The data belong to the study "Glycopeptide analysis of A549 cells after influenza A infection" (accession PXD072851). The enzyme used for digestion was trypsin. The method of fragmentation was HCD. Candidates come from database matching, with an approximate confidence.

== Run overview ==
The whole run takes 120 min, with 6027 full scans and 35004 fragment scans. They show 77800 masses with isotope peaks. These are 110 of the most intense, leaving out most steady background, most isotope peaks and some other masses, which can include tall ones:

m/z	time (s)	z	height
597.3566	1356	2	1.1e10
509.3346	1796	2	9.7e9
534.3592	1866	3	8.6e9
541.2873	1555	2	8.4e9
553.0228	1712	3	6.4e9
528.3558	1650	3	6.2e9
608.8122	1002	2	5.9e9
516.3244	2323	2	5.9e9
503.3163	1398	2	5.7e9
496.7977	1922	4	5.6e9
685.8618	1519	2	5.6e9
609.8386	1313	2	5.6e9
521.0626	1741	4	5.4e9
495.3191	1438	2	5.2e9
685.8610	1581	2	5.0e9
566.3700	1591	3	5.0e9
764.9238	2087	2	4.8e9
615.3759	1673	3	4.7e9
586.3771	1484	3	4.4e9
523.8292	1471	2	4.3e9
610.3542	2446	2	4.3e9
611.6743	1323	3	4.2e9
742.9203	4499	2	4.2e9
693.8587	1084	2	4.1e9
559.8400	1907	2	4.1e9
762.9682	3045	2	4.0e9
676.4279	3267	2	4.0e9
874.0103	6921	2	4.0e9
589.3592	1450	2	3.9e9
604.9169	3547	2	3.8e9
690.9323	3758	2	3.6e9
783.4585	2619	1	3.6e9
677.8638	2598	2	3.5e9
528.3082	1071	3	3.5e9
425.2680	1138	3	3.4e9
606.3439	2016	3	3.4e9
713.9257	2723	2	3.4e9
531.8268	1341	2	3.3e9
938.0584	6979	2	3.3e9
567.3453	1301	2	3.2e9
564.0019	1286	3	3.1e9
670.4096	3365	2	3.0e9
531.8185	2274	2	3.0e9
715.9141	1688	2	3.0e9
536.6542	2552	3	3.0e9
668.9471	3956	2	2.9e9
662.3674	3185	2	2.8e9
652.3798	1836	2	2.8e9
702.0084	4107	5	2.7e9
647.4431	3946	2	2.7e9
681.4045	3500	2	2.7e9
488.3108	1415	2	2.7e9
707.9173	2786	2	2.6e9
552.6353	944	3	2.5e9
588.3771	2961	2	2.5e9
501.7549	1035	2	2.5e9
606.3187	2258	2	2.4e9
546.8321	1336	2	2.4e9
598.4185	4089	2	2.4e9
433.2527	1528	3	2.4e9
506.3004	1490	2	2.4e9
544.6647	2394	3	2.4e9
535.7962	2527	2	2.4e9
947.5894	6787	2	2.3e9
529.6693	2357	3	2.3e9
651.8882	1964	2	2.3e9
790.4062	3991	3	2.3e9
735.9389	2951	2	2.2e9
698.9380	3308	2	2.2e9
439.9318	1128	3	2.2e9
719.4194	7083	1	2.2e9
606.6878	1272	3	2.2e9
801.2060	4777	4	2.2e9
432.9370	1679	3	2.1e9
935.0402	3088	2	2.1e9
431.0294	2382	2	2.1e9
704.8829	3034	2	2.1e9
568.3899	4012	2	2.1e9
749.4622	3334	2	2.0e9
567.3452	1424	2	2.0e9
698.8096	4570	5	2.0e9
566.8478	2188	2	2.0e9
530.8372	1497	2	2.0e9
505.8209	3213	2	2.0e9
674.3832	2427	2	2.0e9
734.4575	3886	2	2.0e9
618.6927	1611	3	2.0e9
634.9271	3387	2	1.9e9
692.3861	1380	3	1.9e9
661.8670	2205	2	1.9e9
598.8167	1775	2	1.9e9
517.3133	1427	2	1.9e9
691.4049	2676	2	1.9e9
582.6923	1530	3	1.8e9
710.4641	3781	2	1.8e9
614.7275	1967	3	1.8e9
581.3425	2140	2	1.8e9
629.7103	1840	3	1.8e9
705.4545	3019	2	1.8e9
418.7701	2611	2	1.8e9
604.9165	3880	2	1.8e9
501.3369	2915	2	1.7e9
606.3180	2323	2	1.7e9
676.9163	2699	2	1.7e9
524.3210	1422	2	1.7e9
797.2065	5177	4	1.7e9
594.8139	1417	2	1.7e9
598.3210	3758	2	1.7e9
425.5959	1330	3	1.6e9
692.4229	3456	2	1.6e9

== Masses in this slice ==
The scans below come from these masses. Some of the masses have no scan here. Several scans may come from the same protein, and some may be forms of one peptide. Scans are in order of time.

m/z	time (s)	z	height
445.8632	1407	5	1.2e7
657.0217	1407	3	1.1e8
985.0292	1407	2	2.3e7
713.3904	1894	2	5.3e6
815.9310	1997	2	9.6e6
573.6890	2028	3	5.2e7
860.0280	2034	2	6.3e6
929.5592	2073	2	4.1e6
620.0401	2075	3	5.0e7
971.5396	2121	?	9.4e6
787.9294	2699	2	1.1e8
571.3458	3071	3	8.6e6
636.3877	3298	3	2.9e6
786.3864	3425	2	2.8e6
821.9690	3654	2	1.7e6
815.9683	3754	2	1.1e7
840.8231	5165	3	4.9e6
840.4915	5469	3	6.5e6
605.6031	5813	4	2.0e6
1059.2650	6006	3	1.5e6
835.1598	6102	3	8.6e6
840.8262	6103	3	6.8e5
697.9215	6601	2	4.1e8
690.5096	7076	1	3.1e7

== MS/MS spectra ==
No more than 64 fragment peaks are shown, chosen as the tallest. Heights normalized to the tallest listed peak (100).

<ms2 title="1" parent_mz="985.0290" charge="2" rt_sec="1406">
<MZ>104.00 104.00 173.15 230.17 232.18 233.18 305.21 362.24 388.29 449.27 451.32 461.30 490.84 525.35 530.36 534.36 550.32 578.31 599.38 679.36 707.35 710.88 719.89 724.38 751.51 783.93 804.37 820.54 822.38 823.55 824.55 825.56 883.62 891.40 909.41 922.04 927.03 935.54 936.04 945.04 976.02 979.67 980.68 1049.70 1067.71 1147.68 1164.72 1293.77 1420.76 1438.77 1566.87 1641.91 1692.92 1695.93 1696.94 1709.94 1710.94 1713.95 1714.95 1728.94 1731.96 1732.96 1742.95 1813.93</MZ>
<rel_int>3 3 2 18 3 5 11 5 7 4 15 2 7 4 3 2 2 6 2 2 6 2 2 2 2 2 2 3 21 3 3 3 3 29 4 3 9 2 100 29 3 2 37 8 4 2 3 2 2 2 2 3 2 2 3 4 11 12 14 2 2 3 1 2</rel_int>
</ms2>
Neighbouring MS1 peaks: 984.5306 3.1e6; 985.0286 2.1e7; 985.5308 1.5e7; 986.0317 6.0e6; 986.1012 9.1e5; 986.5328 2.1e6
What each peak is: 451.32 -> y1 | 883.62 -> y2 | 980.68 -> y3 | 1147.68 -> y4 | 362.24 -> b1 | 449.27 -> b2 | 578.31 -> b3 | 707.35 -> b4 | 822.38 -> b5 | 1049.70 -> y4-H3PO4 | 525.35 -> y4-H3PO4^2 | 1164.72 -> y5-H3PO4 | 1293.77 -> y6-H3PO4 | 804.37 -> b5-H2O | 891.40 -> b6-H3PO4 | 1420.76 -> b8-H3PO4 | 710.88 -> b8-H3PO4^2 | 550.32 -> a3 | 679.36 -> a4 | 936.04 -> parent-H3PO4^2 | 976.02 -> parent-H2O^2 | 530.36 -> internal PK[TMTpro] | 305.21 -> cleaved tag
ID: [TMTpro]-GSEEDS[Phospho]PK[TMTpro]K[TMTpro]
Certainty: very high

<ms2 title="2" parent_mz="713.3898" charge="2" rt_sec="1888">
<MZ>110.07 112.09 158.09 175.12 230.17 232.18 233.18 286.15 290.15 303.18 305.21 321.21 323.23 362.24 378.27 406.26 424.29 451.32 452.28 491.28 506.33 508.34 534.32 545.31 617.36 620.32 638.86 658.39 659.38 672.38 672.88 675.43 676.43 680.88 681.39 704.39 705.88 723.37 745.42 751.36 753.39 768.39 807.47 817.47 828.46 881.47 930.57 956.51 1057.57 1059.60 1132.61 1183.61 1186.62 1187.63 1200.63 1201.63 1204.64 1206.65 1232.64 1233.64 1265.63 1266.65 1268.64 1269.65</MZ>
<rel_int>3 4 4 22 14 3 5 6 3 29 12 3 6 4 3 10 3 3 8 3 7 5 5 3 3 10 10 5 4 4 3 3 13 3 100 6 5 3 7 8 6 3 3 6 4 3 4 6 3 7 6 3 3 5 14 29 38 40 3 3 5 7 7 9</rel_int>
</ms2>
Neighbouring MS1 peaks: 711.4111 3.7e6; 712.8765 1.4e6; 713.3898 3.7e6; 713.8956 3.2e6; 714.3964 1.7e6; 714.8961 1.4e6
What each peak is: 175.12 -> y1 | 303.18 -> y2 | 545.31 -> y4 | 658.39 -> y5 | 745.42 -> y6 | 406.26 -> b1 | 534.32 -> b2 | 768.39 -> b4 | 881.47 -> b5 | 158.09 -> y1-NH3 | 286.15 -> y2-NH3 | 828.46 -> y7-CH4SO | 956.51 -> y8-CH4SO | 617.36 -> b3-CH4SO | 751.36 -> b4-NH3 | 817.47 -> b5-CH4SO | 1059.60 -> b7-CH4SO | 1233.64 -> b8-H2O | 378.27 -> a1 | 506.33 -> a2 | 681.39 -> parent-CH4SO^2 | 704.39 -> parent-H2O^2 | 112.09 -> R-NH3 immonium | 305.21 -> cleaved tag
ID: [TMTpro]-TQM[Oxidation]SILEQR
Certainty: very high

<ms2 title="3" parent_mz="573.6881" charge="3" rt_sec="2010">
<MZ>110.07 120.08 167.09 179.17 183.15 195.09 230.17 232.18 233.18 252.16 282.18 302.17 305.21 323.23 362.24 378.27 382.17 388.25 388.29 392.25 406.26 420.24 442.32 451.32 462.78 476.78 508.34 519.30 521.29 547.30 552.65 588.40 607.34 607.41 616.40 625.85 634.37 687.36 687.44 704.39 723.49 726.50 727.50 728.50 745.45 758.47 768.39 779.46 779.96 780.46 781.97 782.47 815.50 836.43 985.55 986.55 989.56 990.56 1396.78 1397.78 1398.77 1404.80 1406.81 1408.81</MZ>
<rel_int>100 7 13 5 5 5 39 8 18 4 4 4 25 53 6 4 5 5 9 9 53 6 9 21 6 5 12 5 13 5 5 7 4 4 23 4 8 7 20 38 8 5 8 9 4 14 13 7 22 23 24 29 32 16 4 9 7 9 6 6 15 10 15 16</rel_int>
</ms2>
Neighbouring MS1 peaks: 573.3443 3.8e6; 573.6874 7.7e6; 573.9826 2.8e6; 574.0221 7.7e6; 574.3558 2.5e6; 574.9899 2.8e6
What each peak is: 451.32 -> y1 | 442.32 -> y2^2 | 392.25 -> b1 | 521.29 -> b2 | 634.37 -> b3 | 836.43 -> b5 | 305.21 -> cleaved tag
ID: [TMTpro]-SELSDK[TMTpro]K[TMTpro]
Certainty: high

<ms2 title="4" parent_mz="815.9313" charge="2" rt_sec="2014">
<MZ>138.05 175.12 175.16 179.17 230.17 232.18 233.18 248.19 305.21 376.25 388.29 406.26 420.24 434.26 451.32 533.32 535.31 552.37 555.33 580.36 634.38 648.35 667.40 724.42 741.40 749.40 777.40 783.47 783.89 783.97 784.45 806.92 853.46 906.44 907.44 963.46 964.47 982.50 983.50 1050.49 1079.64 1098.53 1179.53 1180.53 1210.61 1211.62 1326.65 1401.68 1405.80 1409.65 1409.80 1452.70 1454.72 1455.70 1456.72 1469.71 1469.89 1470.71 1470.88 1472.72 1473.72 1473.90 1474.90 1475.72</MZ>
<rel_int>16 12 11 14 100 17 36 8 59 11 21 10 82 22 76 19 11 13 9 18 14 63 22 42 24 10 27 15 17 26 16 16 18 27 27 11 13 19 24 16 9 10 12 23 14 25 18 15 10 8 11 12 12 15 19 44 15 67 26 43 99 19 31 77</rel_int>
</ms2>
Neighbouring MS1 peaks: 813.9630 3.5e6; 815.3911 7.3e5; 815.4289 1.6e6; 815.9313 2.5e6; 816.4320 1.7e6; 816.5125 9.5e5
What each peak is: 451.32 -> y1 | 580.36 -> y2 | 667.40 -> y3 | 724.42 -> y4 | 853.46 -> y5 | 982.50 -> y6 | 1210.61 -> y8 | 420.24 -> b1 | 533.32 -> b2 | 648.35 -> b3 | 777.40 -> b4 | 906.44 -> b5 | 963.46 -> b6 | 1050.49 -> b7 | 1179.53 -> b8 | 749.40 -> a4 | 806.92 -> parent-NH3^2 | 305.21 -> cleaved tag | 907.44 -> b5 isotope | 964.47 -> b6 isotope | 983.50 -> y6 isotope | 1180.53 -> b8 isotope | 1211.62 -> y8 isotope
ID: [TMTpro]-DLDEEGSEK[TMTpro] with an M+1 precursor
Certainty: very high

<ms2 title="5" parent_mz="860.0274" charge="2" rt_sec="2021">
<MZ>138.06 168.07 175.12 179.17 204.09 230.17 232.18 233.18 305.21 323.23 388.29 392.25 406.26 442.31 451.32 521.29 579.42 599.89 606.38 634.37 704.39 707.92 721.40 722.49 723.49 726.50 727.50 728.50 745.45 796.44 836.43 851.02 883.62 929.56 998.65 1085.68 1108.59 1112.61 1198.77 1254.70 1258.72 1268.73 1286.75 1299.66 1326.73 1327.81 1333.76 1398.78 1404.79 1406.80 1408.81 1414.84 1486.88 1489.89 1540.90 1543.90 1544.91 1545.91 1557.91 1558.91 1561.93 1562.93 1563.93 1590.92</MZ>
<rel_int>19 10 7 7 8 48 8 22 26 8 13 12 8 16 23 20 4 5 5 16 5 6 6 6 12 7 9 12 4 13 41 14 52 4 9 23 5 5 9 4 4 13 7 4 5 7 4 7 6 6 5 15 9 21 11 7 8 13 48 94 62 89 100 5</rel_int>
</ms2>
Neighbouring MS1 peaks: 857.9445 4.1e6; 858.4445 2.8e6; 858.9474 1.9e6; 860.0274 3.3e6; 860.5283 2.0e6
Same neutral mass as scan 3, at another charge and at about the same time. The peaks in common include scan 3's b1, b2, b3, b5 and y1.
What each peak is: 451.32 -> y1 | 883.62 -> y2 | 998.65 -> y3 | 1085.68 -> y4 | 1198.77 -> y5 | 599.89 -> y5^2 | 1327.81 -> y6 | 392.25 -> b1 | 521.29 -> b2 | 634.37 -> b3 | 721.40 -> b4 | 836.43 -> b5 | 1268.73 -> b6 | 606.38 -> a3 | 851.02 -> parent-H2O^2 | 305.21 -> cleaved tag
ID: [TMTpro]-SELSDK[TMTpro]K[TMTpro]
Certainty: very high

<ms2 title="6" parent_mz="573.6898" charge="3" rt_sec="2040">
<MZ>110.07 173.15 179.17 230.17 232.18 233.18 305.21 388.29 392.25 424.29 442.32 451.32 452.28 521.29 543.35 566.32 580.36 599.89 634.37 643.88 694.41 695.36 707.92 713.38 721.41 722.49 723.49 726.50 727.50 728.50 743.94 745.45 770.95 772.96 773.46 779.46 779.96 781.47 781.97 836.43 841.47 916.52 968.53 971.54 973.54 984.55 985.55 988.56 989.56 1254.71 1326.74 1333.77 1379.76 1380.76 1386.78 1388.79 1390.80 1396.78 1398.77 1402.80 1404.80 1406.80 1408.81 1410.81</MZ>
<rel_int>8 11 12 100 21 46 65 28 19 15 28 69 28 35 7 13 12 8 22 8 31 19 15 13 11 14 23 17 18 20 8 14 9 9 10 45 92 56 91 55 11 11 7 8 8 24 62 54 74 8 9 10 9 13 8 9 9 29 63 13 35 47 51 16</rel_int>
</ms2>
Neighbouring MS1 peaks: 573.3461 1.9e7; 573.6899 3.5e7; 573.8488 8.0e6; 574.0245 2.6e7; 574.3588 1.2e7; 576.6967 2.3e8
Same precursor as scan 3. Recurring here: scan 3's b1, b2, b3, b5, y1 and y2^2.
What each peak is: 451.32 -> y1 | 442.32 -> y2^2 | 543.35 -> y4^2 | 599.89 -> y5^2 | 392.25 -> b1 | 521.29 -> b2 | 634.37 -> b3 | 721.41 -> b4 | 836.43 -> b5 | 305.21 -> cleaved tag
ID: [TMTpro]-SELSDK[TMTpro]K[TMTpro]
Certainty: high

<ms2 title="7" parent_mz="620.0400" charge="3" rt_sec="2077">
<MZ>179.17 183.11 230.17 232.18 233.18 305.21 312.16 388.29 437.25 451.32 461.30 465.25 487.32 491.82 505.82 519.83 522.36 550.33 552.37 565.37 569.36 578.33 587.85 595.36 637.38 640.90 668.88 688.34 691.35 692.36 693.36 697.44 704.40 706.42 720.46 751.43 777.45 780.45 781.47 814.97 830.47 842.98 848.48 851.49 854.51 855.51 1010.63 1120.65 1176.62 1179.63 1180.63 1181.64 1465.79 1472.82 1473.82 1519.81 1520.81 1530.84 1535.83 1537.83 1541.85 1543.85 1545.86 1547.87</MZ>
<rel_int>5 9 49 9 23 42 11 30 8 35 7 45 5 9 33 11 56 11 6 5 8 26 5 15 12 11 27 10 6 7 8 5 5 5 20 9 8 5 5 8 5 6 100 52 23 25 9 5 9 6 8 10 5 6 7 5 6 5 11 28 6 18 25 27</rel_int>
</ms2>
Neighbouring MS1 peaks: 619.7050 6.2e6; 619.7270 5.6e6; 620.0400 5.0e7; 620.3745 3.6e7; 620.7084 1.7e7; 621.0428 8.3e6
What each peak is: 451.32 -> y1 | 522.36 -> y2 | 637.38 -> y3 | 751.43 -> y4 | 848.48 -> y5 | 640.90 -> y6^2 | 697.44 -> y7^2 | 465.25 -> b1 | 578.33 -> b2 | 1010.63 -> b3 | 505.82 -> b3^2 | 668.88 -> b6^2 | 704.40 -> b7^2 | 830.47 -> y5-H2O | 437.25 -> a1 | 550.33 -> a2 | 305.21 -> cleaved tag
ID: [TMTpro]-C[Carbamidomethyl]IK[TMTpro]PNDAK[TMTpro]
Certainty: very high

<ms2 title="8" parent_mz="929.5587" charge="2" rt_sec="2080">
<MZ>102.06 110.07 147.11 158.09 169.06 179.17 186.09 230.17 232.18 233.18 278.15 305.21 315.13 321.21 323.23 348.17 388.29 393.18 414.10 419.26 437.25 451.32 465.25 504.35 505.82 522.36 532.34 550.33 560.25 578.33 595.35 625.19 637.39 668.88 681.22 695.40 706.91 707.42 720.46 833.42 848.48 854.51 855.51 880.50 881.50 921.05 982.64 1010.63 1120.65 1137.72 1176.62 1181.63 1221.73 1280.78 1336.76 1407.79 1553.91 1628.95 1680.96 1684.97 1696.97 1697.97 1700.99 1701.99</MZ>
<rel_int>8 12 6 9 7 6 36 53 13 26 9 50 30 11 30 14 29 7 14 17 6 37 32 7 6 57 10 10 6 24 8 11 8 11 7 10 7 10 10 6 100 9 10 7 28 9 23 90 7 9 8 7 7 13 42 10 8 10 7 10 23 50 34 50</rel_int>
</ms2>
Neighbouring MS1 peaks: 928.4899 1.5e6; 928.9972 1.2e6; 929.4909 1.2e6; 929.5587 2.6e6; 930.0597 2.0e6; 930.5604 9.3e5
Same neutral mass as scan 7, at another charge and at about the same time. The peaks in common include that scan's b1, b2, b3, b6^2, y1, y2, y3 and y5.
What each peak is: 451.32 -> y1 | 522.36 -> y2 | 637.39 -> y3 | 848.48 -> y5 | 1280.78 -> y6 | 465.25 -> b1 | 578.33 -> b2 | 1010.63 -> b3 | 1221.73 -> b5 | 1336.76 -> b6 | 668.88 -> b6^2 | 1407.79 -> b7 | 504.35 -> y2-H2O | 437.25 -> a1 | 550.33 -> a2 | 982.64 -> a3 | 921.05 -> parent-NH3^2 | 305.21 -> cleaved tag
ID: [TMTpro]-C[Carbamidomethyl]IK[TMTpro]PNDAK[TMTpro]
Certainty: very high

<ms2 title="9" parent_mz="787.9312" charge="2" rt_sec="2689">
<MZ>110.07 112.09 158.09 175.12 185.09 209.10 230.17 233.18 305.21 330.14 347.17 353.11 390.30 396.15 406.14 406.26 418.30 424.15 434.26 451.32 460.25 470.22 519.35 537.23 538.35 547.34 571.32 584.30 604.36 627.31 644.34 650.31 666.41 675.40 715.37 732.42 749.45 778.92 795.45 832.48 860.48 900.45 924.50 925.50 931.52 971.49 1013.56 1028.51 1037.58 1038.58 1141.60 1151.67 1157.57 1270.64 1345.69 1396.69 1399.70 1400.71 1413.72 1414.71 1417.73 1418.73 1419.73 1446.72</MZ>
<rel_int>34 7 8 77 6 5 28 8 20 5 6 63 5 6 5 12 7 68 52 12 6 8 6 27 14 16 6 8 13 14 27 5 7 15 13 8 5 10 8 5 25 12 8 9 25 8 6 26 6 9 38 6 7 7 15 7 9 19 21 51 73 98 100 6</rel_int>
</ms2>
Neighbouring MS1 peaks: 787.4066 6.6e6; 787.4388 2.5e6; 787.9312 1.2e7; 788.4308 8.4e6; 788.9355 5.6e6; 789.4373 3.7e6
What each peak is: 175.12 -> y1 | 347.17 -> y3 | 460.25 -> y4 | 644.34 -> y6 | 715.37 -> y7 | 900.45 -> y9 | 971.49 -> y10 | 1028.51 -> y11 | 1141.60 -> y12 | 434.26 -> b1 | 547.34 -> b2 | 604.36 -> b3 | 675.40 -> b4 | 732.42 -> b5 | 860.48 -> b6 | 931.52 -> b7 | 158.09 -> y1-NH3 | 330.14 -> y3-NH3 | 627.31 -> y6-NH3 | 406.26 -> a1 | 519.35 -> a2 | 832.48 -> a6 | 778.92 -> parent-H2O^2 | 470.22 -> internal PSLGD | 112.09 -> R-NH3 immonium | 305.21 -> cleaved tag
ID: [TMTpro]-ELGAGQAPSLGDR
Certainty: very high

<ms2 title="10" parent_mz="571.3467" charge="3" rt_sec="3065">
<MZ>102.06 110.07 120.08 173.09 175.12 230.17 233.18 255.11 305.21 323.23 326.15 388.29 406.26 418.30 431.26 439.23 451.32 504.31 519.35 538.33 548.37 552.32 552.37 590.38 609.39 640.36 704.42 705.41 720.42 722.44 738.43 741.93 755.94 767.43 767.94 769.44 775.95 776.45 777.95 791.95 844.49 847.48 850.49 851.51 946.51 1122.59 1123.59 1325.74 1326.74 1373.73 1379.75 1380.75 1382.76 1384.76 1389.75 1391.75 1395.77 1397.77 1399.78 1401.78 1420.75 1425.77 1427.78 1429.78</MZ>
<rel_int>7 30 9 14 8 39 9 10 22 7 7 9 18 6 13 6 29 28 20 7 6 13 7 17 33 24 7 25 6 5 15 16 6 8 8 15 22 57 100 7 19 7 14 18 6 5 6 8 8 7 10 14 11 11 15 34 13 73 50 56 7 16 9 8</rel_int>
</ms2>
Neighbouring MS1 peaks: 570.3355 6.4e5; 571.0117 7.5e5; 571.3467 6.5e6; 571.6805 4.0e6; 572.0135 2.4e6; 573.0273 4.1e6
What each peak is: 451.32 -> y1 | 552.37 -> y2 | 609.39 -> y3 | 738.43 -> y4 | 504.31 -> y6^2 | 406.26 -> b1 | 519.35 -> b2 | 590.38 -> b3 | 705.41 -> b4 | 431.26 -> b5^2 | 552.32 -> b7^2 | 720.42 -> y4-H2O | 844.49 -> b5-NH3 | 102.06 -> E immonium | 305.21 -> cleaved tag
ID: [TMTpro]-TLADRLEGTK[TMTpro]
Certainty: very high

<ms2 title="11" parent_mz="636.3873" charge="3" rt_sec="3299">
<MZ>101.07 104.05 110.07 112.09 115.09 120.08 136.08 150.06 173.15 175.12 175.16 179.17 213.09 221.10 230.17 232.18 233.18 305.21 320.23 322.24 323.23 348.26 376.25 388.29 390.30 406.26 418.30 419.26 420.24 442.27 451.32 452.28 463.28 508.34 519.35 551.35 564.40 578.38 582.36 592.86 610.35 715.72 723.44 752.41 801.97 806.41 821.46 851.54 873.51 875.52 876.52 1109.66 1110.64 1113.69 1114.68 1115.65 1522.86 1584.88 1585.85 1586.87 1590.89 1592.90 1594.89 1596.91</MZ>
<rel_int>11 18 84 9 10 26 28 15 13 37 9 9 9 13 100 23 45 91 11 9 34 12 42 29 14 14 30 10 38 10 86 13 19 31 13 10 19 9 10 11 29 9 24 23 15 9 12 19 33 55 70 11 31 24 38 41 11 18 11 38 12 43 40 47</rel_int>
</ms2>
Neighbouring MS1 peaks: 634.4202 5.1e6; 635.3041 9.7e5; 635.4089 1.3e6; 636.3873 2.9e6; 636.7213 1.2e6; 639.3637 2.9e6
What each peak is: 451.32 -> y1 | 508.34 -> y2 | 752.41 -> y4 | 592.86 -> y5^2 | 376.25 -> b1 | 463.28 -> b2 | 610.35 -> b3 | 723.44 -> b4 | 578.38 -> b5^2 | 348.26 -> a1 | 582.36 -> a3 | 120.08 -> F immonium | 305.21 -> cleaved tag
ID: [TMTpro]-ASFIK[TMTpro]DEGK[TMTpro]
Certainty: very high

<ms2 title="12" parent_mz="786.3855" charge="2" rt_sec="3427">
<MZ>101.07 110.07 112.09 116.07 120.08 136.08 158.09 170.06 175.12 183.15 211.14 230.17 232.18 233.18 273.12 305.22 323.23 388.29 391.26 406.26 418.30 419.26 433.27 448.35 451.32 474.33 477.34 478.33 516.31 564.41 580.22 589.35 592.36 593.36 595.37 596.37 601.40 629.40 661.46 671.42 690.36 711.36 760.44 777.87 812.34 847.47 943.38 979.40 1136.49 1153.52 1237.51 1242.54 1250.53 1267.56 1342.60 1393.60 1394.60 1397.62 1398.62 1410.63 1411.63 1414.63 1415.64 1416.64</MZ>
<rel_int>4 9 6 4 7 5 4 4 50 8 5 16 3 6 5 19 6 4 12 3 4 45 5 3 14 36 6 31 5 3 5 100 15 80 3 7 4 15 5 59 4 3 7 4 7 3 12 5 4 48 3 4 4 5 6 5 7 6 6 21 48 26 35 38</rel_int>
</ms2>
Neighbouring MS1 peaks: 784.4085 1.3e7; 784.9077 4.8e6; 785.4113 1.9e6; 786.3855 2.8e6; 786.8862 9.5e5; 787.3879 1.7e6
What each peak is: 175.12 -> y1 | 812.34 -> y6 | 943.38 -> y7 | 1153.52 -> y9 | 419.26 -> b1 | 516.31 -> b2 | 629.40 -> b3 | 760.44 -> b4 | 847.47 -> b5 | 158.09 -> y1-NH3 | 273.12 -> y2-NH3 | 580.22 -> y4-NH3 | 1136.49 -> y9-NH3 | 391.26 -> a1 | 601.40 -> a3 | 777.87 -> parent-NH3^2 | 101.07 -> Q immonium | 112.09 -> R-NH3 immonium | 120.08 -> F immonium | 305.22 -> cleaved tag
ID: [TMTpro]-NPIMSQC[Carbamidomethyl]FDR
Certainty: very high

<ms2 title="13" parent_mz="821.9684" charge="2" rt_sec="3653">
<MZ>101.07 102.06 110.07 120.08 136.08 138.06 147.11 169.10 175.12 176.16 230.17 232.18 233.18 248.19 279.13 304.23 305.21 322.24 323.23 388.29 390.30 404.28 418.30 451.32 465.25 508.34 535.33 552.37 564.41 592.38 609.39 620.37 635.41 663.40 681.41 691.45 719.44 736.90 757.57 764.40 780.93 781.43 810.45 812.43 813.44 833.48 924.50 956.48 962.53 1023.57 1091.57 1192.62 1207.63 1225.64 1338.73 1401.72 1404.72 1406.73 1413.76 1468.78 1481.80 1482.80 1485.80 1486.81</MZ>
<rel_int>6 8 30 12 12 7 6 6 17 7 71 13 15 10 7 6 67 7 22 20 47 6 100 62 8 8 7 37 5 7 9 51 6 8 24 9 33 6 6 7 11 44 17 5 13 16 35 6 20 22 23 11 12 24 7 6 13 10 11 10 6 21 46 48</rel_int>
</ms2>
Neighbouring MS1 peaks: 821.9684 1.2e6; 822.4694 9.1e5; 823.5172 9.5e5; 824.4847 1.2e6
What each peak is: 451.32 -> y1 | 552.37 -> y2 | 681.41 -> y3 | 810.45 -> y4 | 924.50 -> y5 | 1023.57 -> y6 | 1225.64 -> y7 | 418.30 -> b1 | 620.37 -> b2 | 719.44 -> b3 | 833.48 -> b4 | 962.53 -> b5 | 1091.57 -> b6 | 1192.62 -> b7 | 663.40 -> y3-H2O | 1207.63 -> y7-H2O | 390.30 -> a1 | 592.38 -> a2 | 691.45 -> a3 | 102.06 -> E immonium | 305.21 -> cleaved tag
ID: [TMTpro]-IW[Oxidation]VNEETK[TMTpro]
Certainty: high

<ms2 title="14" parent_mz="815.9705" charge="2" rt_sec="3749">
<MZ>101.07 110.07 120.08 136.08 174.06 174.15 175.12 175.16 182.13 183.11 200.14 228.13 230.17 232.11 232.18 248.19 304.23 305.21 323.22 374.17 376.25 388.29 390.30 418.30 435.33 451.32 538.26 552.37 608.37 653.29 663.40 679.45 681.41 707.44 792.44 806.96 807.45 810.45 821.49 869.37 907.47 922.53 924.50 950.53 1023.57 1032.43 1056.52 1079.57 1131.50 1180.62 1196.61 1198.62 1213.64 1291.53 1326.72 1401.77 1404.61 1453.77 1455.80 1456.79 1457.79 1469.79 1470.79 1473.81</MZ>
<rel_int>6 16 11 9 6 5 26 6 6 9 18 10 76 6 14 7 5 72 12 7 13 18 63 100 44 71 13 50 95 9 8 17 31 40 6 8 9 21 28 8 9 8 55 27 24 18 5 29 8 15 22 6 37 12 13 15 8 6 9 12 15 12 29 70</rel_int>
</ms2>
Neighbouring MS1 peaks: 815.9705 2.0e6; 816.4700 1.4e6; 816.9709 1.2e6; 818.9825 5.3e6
Against scan 13, this peptide measures about 12.00 Da lighter. Recurring here: scan 13's b1, y1, y2, y3, y4, y5 and y6. Moved by the same mass: scan 13's b2 to 608.37, b3 to 707.44, b4 to 821.49, b5 to 950.53, b6 to 1079.57.
What each peak is: 451.32 -> y1 | 552.37 -> y2 | 681.41 -> y3 | 810.45 -> y4 | 924.50 -> y5 | 1023.57 -> y6 | 1213.64 -> y7 | 418.30 -> b1 | 608.37 -> b2 | 707.44 -> b3 | 821.49 -> b4 | 950.53 -> b5 | 1079.57 -> b6 | 1180.62 -> b7 | 663.40 -> y3-H2O | 792.44 -> y4-H2O | 907.47 -> y5-NH3 | 1196.61 -> y7-NH3 | 390.30 -> a1 | 679.45 -> a3 | 922.53 -> a5 | 806.96 -> parent-H2O^2 | 807.45 -> parent-NH3^2 | 305.21 -> cleaved tag
ID: [TMTpro]-IW[Trp->Kynurenin]VNEETK[TMTpro]
Certainty: high

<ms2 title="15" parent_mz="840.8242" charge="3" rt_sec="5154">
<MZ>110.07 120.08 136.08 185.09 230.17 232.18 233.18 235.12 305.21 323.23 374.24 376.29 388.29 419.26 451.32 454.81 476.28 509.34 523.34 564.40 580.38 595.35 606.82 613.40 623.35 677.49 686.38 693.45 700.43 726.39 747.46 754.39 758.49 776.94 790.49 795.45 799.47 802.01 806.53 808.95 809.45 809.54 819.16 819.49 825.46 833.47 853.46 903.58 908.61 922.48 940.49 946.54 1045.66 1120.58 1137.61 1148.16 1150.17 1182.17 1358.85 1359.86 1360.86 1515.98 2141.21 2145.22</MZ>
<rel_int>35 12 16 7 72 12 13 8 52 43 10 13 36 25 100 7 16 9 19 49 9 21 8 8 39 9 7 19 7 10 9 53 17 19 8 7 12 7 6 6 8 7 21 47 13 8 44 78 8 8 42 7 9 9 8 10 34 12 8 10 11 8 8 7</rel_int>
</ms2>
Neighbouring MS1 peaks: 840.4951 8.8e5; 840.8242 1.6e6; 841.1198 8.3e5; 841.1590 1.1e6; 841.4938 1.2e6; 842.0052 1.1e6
What each peak is: 451.32 -> y1 | 564.40 -> y2 | 693.45 -> y3 | 806.53 -> y4 | 903.58 -> y5 | 790.49 -> y8^2 | 419.26 -> b1 | 476.28 -> b2 | 623.35 -> b3 | 754.39 -> b4 | 853.46 -> b5 | 940.49 -> b6 | 808.95 -> b9^2 | 1515.98 -> y8-CH4SO | 758.49 -> y8-CH4SO^2 | 922.48 -> b6-H2O | 1120.58 -> b8-CH4SO | 595.35 -> a3 | 726.39 -> a4 | 825.46 -> a5 | 819.16 -> parent-CH4SO^3 | 185.09 -> internal SP | 120.08 -> F immonium | 305.21 -> cleaved tag | 809.45 -> b9^2 isotope | 819.49 -> parent-CH4SO^3 isotope
ID: [TMTpro]-NGFMVSPM[Oxidation]K[TMTpro]PLEIK[TMTpro] with an M+1 precursor
Certainty: very high

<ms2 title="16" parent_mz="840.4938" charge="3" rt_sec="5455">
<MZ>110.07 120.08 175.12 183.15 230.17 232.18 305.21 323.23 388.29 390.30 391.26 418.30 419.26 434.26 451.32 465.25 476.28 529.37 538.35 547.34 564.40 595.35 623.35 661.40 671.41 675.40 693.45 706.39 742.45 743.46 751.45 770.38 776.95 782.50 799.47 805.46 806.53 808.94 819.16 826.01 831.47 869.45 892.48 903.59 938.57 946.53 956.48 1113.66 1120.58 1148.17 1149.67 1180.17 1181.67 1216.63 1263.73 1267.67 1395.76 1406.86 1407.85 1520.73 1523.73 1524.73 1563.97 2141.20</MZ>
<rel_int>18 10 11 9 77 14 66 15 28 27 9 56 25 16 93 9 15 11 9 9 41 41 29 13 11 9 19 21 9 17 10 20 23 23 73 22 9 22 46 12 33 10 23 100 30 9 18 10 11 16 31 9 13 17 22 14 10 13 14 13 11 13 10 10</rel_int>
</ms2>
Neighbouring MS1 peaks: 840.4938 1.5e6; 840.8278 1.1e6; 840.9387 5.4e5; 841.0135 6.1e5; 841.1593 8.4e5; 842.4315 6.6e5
What each peak is: 451.32 -> y1 | 564.40 -> y2 | 693.45 -> y3 | 806.53 -> y4 | 903.59 -> y5 | 1563.97 -> y8 | 782.50 -> y8^2 | 826.01 -> y9^2 | 419.26 -> b1 | 476.28 -> b2 | 623.35 -> b3 | 770.38 -> b4 | 869.45 -> b5 | 956.48 -> b6 | 808.94 -> b9^2 | 706.39 -> b4-CH4SO | 805.46 -> b5-CH4SO | 892.48 -> b6-CH4SO | 1120.58 -> b8-CH4SO | 391.26 -> a1 | 595.35 -> a3 | 819.16 -> parent-CH4SO^3 | 661.40 -> internal PMK[TMTpro] | 120.08 -> F immonium | 305.21 -> cleaved tag
ID: [TMTpro]-NGFM[Oxidation]VSPMK[TMTpro]PLEIK[TMTpro]
Certainty: very high

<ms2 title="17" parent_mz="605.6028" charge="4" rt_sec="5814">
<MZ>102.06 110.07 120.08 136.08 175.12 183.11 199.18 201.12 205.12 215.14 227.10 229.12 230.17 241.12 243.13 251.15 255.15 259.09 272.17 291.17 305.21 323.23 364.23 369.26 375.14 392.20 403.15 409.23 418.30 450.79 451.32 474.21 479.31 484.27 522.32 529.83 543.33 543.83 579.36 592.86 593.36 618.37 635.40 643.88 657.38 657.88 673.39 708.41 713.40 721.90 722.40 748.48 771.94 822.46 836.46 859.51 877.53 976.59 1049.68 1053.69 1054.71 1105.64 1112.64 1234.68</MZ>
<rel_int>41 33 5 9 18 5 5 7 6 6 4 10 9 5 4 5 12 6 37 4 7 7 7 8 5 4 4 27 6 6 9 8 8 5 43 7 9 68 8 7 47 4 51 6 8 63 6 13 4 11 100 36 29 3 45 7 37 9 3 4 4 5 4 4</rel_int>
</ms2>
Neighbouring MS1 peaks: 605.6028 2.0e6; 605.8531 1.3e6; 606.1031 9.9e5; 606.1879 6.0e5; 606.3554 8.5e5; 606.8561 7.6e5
What each peak is: 175.12 -> y1 | 272.17 -> y2 | 409.23 -> y3 | 205.12 -> y3^2 | 522.32 -> y4 | 635.40 -> y5 | 748.48 -> y6 | 877.53 -> y7 | 976.59 -> y8 | 1105.64 -> y9 | 1234.68 -> y10 | 369.26 -> b1^2 | 450.79 -> b2^2 | 479.31 -> b3^2 | 543.83 -> b4^2 | 593.36 -> b5^2 | 657.88 -> b6^2 | 722.40 -> b7^2 | 771.94 -> b8^2 | 836.46 -> b9^2 | 255.15 -> y2-NH3 | 392.20 -> y3-NH3 | 618.37 -> y5-NH3 | 859.51 -> y7-H2O | 713.40 -> b7-H2O^2 | 201.12 -> internal EV-CO | 215.14 -> internal EI-CO | 229.12 -> internal EV | 243.13 -> internal EI | 251.15 -> internal LH | 259.09 -> internal EE | 364.23 -> internal LLH | 102.06 -> E immonium | 110.07 -> H immonium | 136.08 -> Y immonium | 305.21 -> cleaved tag
ID: [TMTpro]-K[TMTpro]YGEVEEVEILLHPR
Certainty: very high

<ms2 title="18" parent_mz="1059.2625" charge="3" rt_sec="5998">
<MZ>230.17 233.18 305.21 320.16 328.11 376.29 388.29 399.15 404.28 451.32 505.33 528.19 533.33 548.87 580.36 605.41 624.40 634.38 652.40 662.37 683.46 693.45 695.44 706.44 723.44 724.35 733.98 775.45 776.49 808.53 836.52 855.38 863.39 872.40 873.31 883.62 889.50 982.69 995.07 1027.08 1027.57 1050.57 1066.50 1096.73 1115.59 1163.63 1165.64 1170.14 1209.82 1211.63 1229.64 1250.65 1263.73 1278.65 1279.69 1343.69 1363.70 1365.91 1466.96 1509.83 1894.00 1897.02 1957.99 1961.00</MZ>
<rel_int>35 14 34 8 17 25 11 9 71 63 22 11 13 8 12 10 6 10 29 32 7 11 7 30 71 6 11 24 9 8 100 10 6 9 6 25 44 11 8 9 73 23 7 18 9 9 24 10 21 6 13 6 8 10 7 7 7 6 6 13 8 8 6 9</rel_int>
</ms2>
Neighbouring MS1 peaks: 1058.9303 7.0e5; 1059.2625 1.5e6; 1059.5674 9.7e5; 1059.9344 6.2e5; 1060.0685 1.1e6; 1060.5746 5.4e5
What each peak is: 451.32 -> y1 | 883.62 -> y2 | 982.69 -> y3 | 1096.73 -> y4 | 548.87 -> y4^2 | 1209.82 -> y5 | 605.41 -> y5^2 | 1365.91 -> y7 | 683.46 -> y7^2 | 1466.96 -> y8 | 733.98 -> y8^2 | 1170.14 -> y16^2 | 404.28 -> b1 | 505.33 -> b2 | 652.40 -> b3 | 723.44 -> b4 | 836.52 -> b5 | 1163.63 -> b8 | 1363.70 -> b10 | 376.29 -> a1 | 624.40 -> a3 | 695.44 -> a4 | 808.53 -> a5 | 320.16 -> internal TFA | 328.11 -> internal PDD | 399.15 -> internal PDDA | 528.19 -> internal PDDAE | 305.21 -> cleaved tag
ID: [TMTpro]-VTFALPDDAETEDTGVLNVK[TMTpro]K[TMTpro] with an M+1 precursor
Certainty: very high

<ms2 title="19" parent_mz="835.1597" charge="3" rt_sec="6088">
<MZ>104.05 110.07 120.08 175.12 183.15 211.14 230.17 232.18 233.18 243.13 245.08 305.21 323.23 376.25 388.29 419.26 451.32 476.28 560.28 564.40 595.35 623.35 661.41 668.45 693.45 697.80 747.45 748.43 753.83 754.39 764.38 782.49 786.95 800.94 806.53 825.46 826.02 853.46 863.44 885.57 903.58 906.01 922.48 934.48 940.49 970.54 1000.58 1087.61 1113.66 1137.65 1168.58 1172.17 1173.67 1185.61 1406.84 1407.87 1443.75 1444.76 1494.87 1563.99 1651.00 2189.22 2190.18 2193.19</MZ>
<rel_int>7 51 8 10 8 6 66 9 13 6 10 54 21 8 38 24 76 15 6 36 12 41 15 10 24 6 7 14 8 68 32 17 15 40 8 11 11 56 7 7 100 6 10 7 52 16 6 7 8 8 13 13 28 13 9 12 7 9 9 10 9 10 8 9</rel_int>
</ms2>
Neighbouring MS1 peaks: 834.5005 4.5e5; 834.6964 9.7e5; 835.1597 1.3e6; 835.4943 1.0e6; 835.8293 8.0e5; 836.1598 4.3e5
Relative to scan 16, this peptide measures about 16.00 Da lighter. Recurring here: scan 16's y1, y2, y3, y4, y5, y8, y8^2 and y9^2. Shifted by that mass, divided by the ion's charge: scan 16's b4 to 754.39, b5 to 853.46, b6 to 940.49, b9^2 to 800.94.
What each peak is: 451.32 -> y1 | 564.40 -> y2 | 693.45 -> y3 | 806.53 -> y4 | 903.58 -> y5 | 668.45 -> y6^2 | 1563.99 -> y8 | 782.49 -> y8^2 | 1651.00 -> y9 | 826.02 -> y9^2 | 419.26 -> b1 | 476.28 -> b2 | 623.35 -> b3 | 754.39 -> b4 | 853.46 -> b5 | 940.49 -> b6 | 1168.58 -> b8 | 800.94 -> b9^2 | 906.01 -> b11^2 | 970.54 -> b12^2 | 885.57 -> y5-H2O | 922.48 -> b6-H2O | 595.35 -> a3 | 825.46 -> a5 | 183.15 -> internal PL-CO | 211.14 -> internal PL | 243.13 -> internal LE | 661.41 -> internal PMK[TMTpro] | 1000.58 -> internal PMK[TMTpro]PLE | 104.05 -> M immonium | 120.08 -> F immonium | 305.21 -> cleaved tag
ID: [TMTpro]-NGFMVSPMK[TMTpro]PLEIK[TMTpro]
Certainty: very high

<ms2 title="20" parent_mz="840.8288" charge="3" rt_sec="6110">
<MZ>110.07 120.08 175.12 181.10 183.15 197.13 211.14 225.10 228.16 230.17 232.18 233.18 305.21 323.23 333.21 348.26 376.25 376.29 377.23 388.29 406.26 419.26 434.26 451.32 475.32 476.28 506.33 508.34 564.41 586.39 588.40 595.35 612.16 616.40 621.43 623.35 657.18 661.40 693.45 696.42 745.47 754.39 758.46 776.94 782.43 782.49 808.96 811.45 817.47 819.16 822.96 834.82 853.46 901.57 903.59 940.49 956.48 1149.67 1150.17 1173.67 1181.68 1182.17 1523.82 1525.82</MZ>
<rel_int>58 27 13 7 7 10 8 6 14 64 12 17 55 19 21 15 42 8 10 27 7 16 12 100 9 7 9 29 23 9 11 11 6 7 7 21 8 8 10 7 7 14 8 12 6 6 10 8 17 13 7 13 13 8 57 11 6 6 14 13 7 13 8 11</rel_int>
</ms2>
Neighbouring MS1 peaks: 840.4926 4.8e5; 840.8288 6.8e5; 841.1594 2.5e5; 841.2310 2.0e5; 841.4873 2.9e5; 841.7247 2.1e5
What each peak is: 451.32 -> y1 | 564.41 -> y2 | 693.45 -> y3 | 903.59 -> y5 | 419.26 -> b1 | 476.28 -> b2 | 623.35 -> b3 | 754.39 -> b4 | 853.46 -> b5 | 940.49 -> b6 | 595.35 -> a3 | 819.16 -> parent-CH4SO^3 | 834.82 -> parent-NH3^3 | 120.08 -> F immonium | 305.21 -> cleaved tag
ID: [TMTpro]-NGFMVSPM[Oxidation]K[TMTpro]PLEIK[TMTpro] with an M+1 precursor
Certainty: very high

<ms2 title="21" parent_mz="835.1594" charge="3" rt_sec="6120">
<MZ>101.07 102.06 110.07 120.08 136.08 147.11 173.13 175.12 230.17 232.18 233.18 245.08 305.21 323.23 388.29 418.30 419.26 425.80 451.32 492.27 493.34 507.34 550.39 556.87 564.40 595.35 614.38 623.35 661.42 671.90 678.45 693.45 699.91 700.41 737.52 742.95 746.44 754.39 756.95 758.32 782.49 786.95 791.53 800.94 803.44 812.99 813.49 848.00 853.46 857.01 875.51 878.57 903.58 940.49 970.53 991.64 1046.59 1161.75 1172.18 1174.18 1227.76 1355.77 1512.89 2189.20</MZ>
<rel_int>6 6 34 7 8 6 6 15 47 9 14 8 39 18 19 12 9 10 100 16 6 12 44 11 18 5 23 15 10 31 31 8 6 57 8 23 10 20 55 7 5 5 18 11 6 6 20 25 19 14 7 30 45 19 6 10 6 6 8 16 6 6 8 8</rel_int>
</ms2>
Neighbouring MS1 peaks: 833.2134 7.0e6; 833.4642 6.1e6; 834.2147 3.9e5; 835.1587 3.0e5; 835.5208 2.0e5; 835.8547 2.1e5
The same precursor as scan 19. The peaks in common include scan 19's b6, b9^2, b12^2, y1, y2, y3, y5 and y8^2.
What each peak is: 451.32 -> y1 | 564.40 -> y2 | 693.45 -> y3 | 903.58 -> y5 | 782.49 -> y8^2 | 419.26 -> b1 | 623.35 -> b3 | 754.39 -> b4 | 853.46 -> b5 | 940.49 -> b6 | 800.94 -> b9^2 | 970.53 -> b12^2 | 595.35 -> a3 | 102.06 -> E immonium | 120.08 -> F immonium | 305.21 -> cleaved tag
ID: [TMTpro]-NGFMVSPMK[TMTpro]PLEIK[TMTpro]
Certainty: very high

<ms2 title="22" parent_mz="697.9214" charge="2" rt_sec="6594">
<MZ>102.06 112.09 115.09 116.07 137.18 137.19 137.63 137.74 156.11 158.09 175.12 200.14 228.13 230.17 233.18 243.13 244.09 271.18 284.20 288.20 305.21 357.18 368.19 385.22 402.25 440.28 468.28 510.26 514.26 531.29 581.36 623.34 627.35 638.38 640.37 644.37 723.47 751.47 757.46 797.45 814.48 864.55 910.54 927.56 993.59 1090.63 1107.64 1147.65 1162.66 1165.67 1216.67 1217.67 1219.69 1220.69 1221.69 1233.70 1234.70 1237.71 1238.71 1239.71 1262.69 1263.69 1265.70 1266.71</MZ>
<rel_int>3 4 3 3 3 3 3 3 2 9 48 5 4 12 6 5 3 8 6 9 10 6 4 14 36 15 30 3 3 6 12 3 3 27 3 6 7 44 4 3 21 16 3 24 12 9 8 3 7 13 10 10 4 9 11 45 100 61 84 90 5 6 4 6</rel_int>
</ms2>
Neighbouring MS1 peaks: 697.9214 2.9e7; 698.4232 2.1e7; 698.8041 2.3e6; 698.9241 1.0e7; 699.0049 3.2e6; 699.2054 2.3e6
What each peak is: 175.12 -> y1 | 288.20 -> y2 | 402.25 -> y3 | 531.29 -> y4 | 644.37 -> y5 | 757.46 -> y6 | 814.48 -> y7 | 927.56 -> y8 | 468.28 -> b1 | 581.36 -> b2 | 638.38 -> b3 | 751.47 -> b4 | 864.55 -> b5 | 993.59 -> b6 | 1107.64 -> b7 | 158.09 -> y1-NH3 | 271.18 -> y2-NH3 | 385.22 -> y3-NH3 | 514.26 -> y4-NH3 | 627.35 -> y5-NH3 | 797.45 -> y7-NH3 | 910.54 -> y8-NH3 | 440.28 -> a1 | 723.47 -> a4 | 284.20 -> internal LGL | 357.18 -> internal LEN | 102.06 -> E immonium | 112.09 -> R-NH3 immonium | 305.21 -> cleaved tag
ID: [TMTpro]-YLGLLENLR
Certainty: very high

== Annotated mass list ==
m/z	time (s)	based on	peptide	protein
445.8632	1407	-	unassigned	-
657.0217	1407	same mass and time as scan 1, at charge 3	[TMTpro]-GSEEDS[Phospho]PK[TMTpro]K[TMTpro]	HTATSF1
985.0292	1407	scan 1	[TMTpro]-GSEEDS[Phospho]PK[TMTpro]K[TMTpro]	HTATSF1
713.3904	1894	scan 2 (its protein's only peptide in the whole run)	[TMTpro]-TQM[Oxidation]SILEQR	DHX8 (rests on one peptide)
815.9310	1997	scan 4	[TMTpro]-DLDEEGSEK[TMTpro] with an M+1 precursor	HTATSF1
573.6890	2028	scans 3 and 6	[TMTpro]-SELSDK[TMTpro]K[TMTpro]	MYO1C
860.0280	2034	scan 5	[TMTpro]-SELSDK[TMTpro]K[TMTpro]	MYO1C
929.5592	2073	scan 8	[TMTpro]-C[Carbamidomethyl]IK[TMTpro]PNDAK[TMTpro]	MYO1C
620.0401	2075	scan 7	[TMTpro]-C[Carbamidomethyl]IK[TMTpro]PNDAK[TMTpro]	MYO1C
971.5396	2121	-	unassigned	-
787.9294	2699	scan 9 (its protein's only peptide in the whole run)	[TMTpro]-ELGAGQAPSLGDR	CYP2S1 (rests on one peptide)
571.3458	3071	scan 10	[TMTpro]-TLADRLEGTK[TMTpro]	RIOX2
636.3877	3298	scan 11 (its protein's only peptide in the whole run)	[TMTpro]-ASFIK[TMTpro]DEGK[TMTpro]	MPHOSPH10 (rests on one peptide)
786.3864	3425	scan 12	[TMTpro]-NPIMSQC[Carbamidomethyl]FDR	MYO1C
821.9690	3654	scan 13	[TMTpro]-IW[Oxidation]VNEETK[TMTpro]	DPP9
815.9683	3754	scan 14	[TMTpro]-IW[Trp->Kynurenin]VNEETK[TMTpro]	DPP9
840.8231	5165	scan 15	[TMTpro]-NGFMVSPM[Oxidation]K[TMTpro]PLEIK[TMTpro] with an M+1 precursor	DPP9
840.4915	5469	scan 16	[TMTpro]-NGFM[Oxidation]VSPMK[TMTpro]PLEIK[TMTpro]	DPP9
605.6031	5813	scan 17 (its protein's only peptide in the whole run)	[TMTpro]-K[TMTpro]YGEVEEVEILLHPR	SETD1A (rests on one peptide)
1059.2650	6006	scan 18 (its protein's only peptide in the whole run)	[TMTpro]-VTFALPDDAETEDTGVLNVK[TMTpro]K[TMTpro] with an M+1 precursor	MPHOSPH10 (rests on one peptide)
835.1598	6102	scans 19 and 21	[TMTpro]-NGFMVSPMK[TMTpro]PLEIK[TMTpro]	DPP9
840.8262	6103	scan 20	[TMTpro]-NGFMVSPM[Oxidation]K[TMTpro]PLEIK[TMTpro] with an M+1 precursor	DPP9
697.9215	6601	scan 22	[TMTpro]-YLGLLENLR	MYO1C
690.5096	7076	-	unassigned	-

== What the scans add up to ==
- Scans 1 and 4: 2 peptides of 17S U2 SnRNP complex component HTATSF1 (HTATSF1, O43719). These scans cover residues 493-501 and 573-581 of its 755 residues.
- Scans 3, 5, 6, 7, 8, 12 and 22: 4 peptides of Unconventional myosin-Ic (MYO1C, O00159). These scans cover residues 579-595, 625-632 and 648-656 of its 1063 residues.
- Scans 11 and 18: 2 peptides of U3 small nucleolar ribonucleoprotein protein MPP10 (MPHOSPH10, O00566). These scans cover residues 331-351 and 628-636 of its 681 residues.
- Scans 13, 14, 15, 16, 19, 20 and 21: 2 peptides of Dipeptidyl peptidase 9 (DPP9, Q86TI2). These scans cover residues 168-181 and 504-511 of its 863 residues.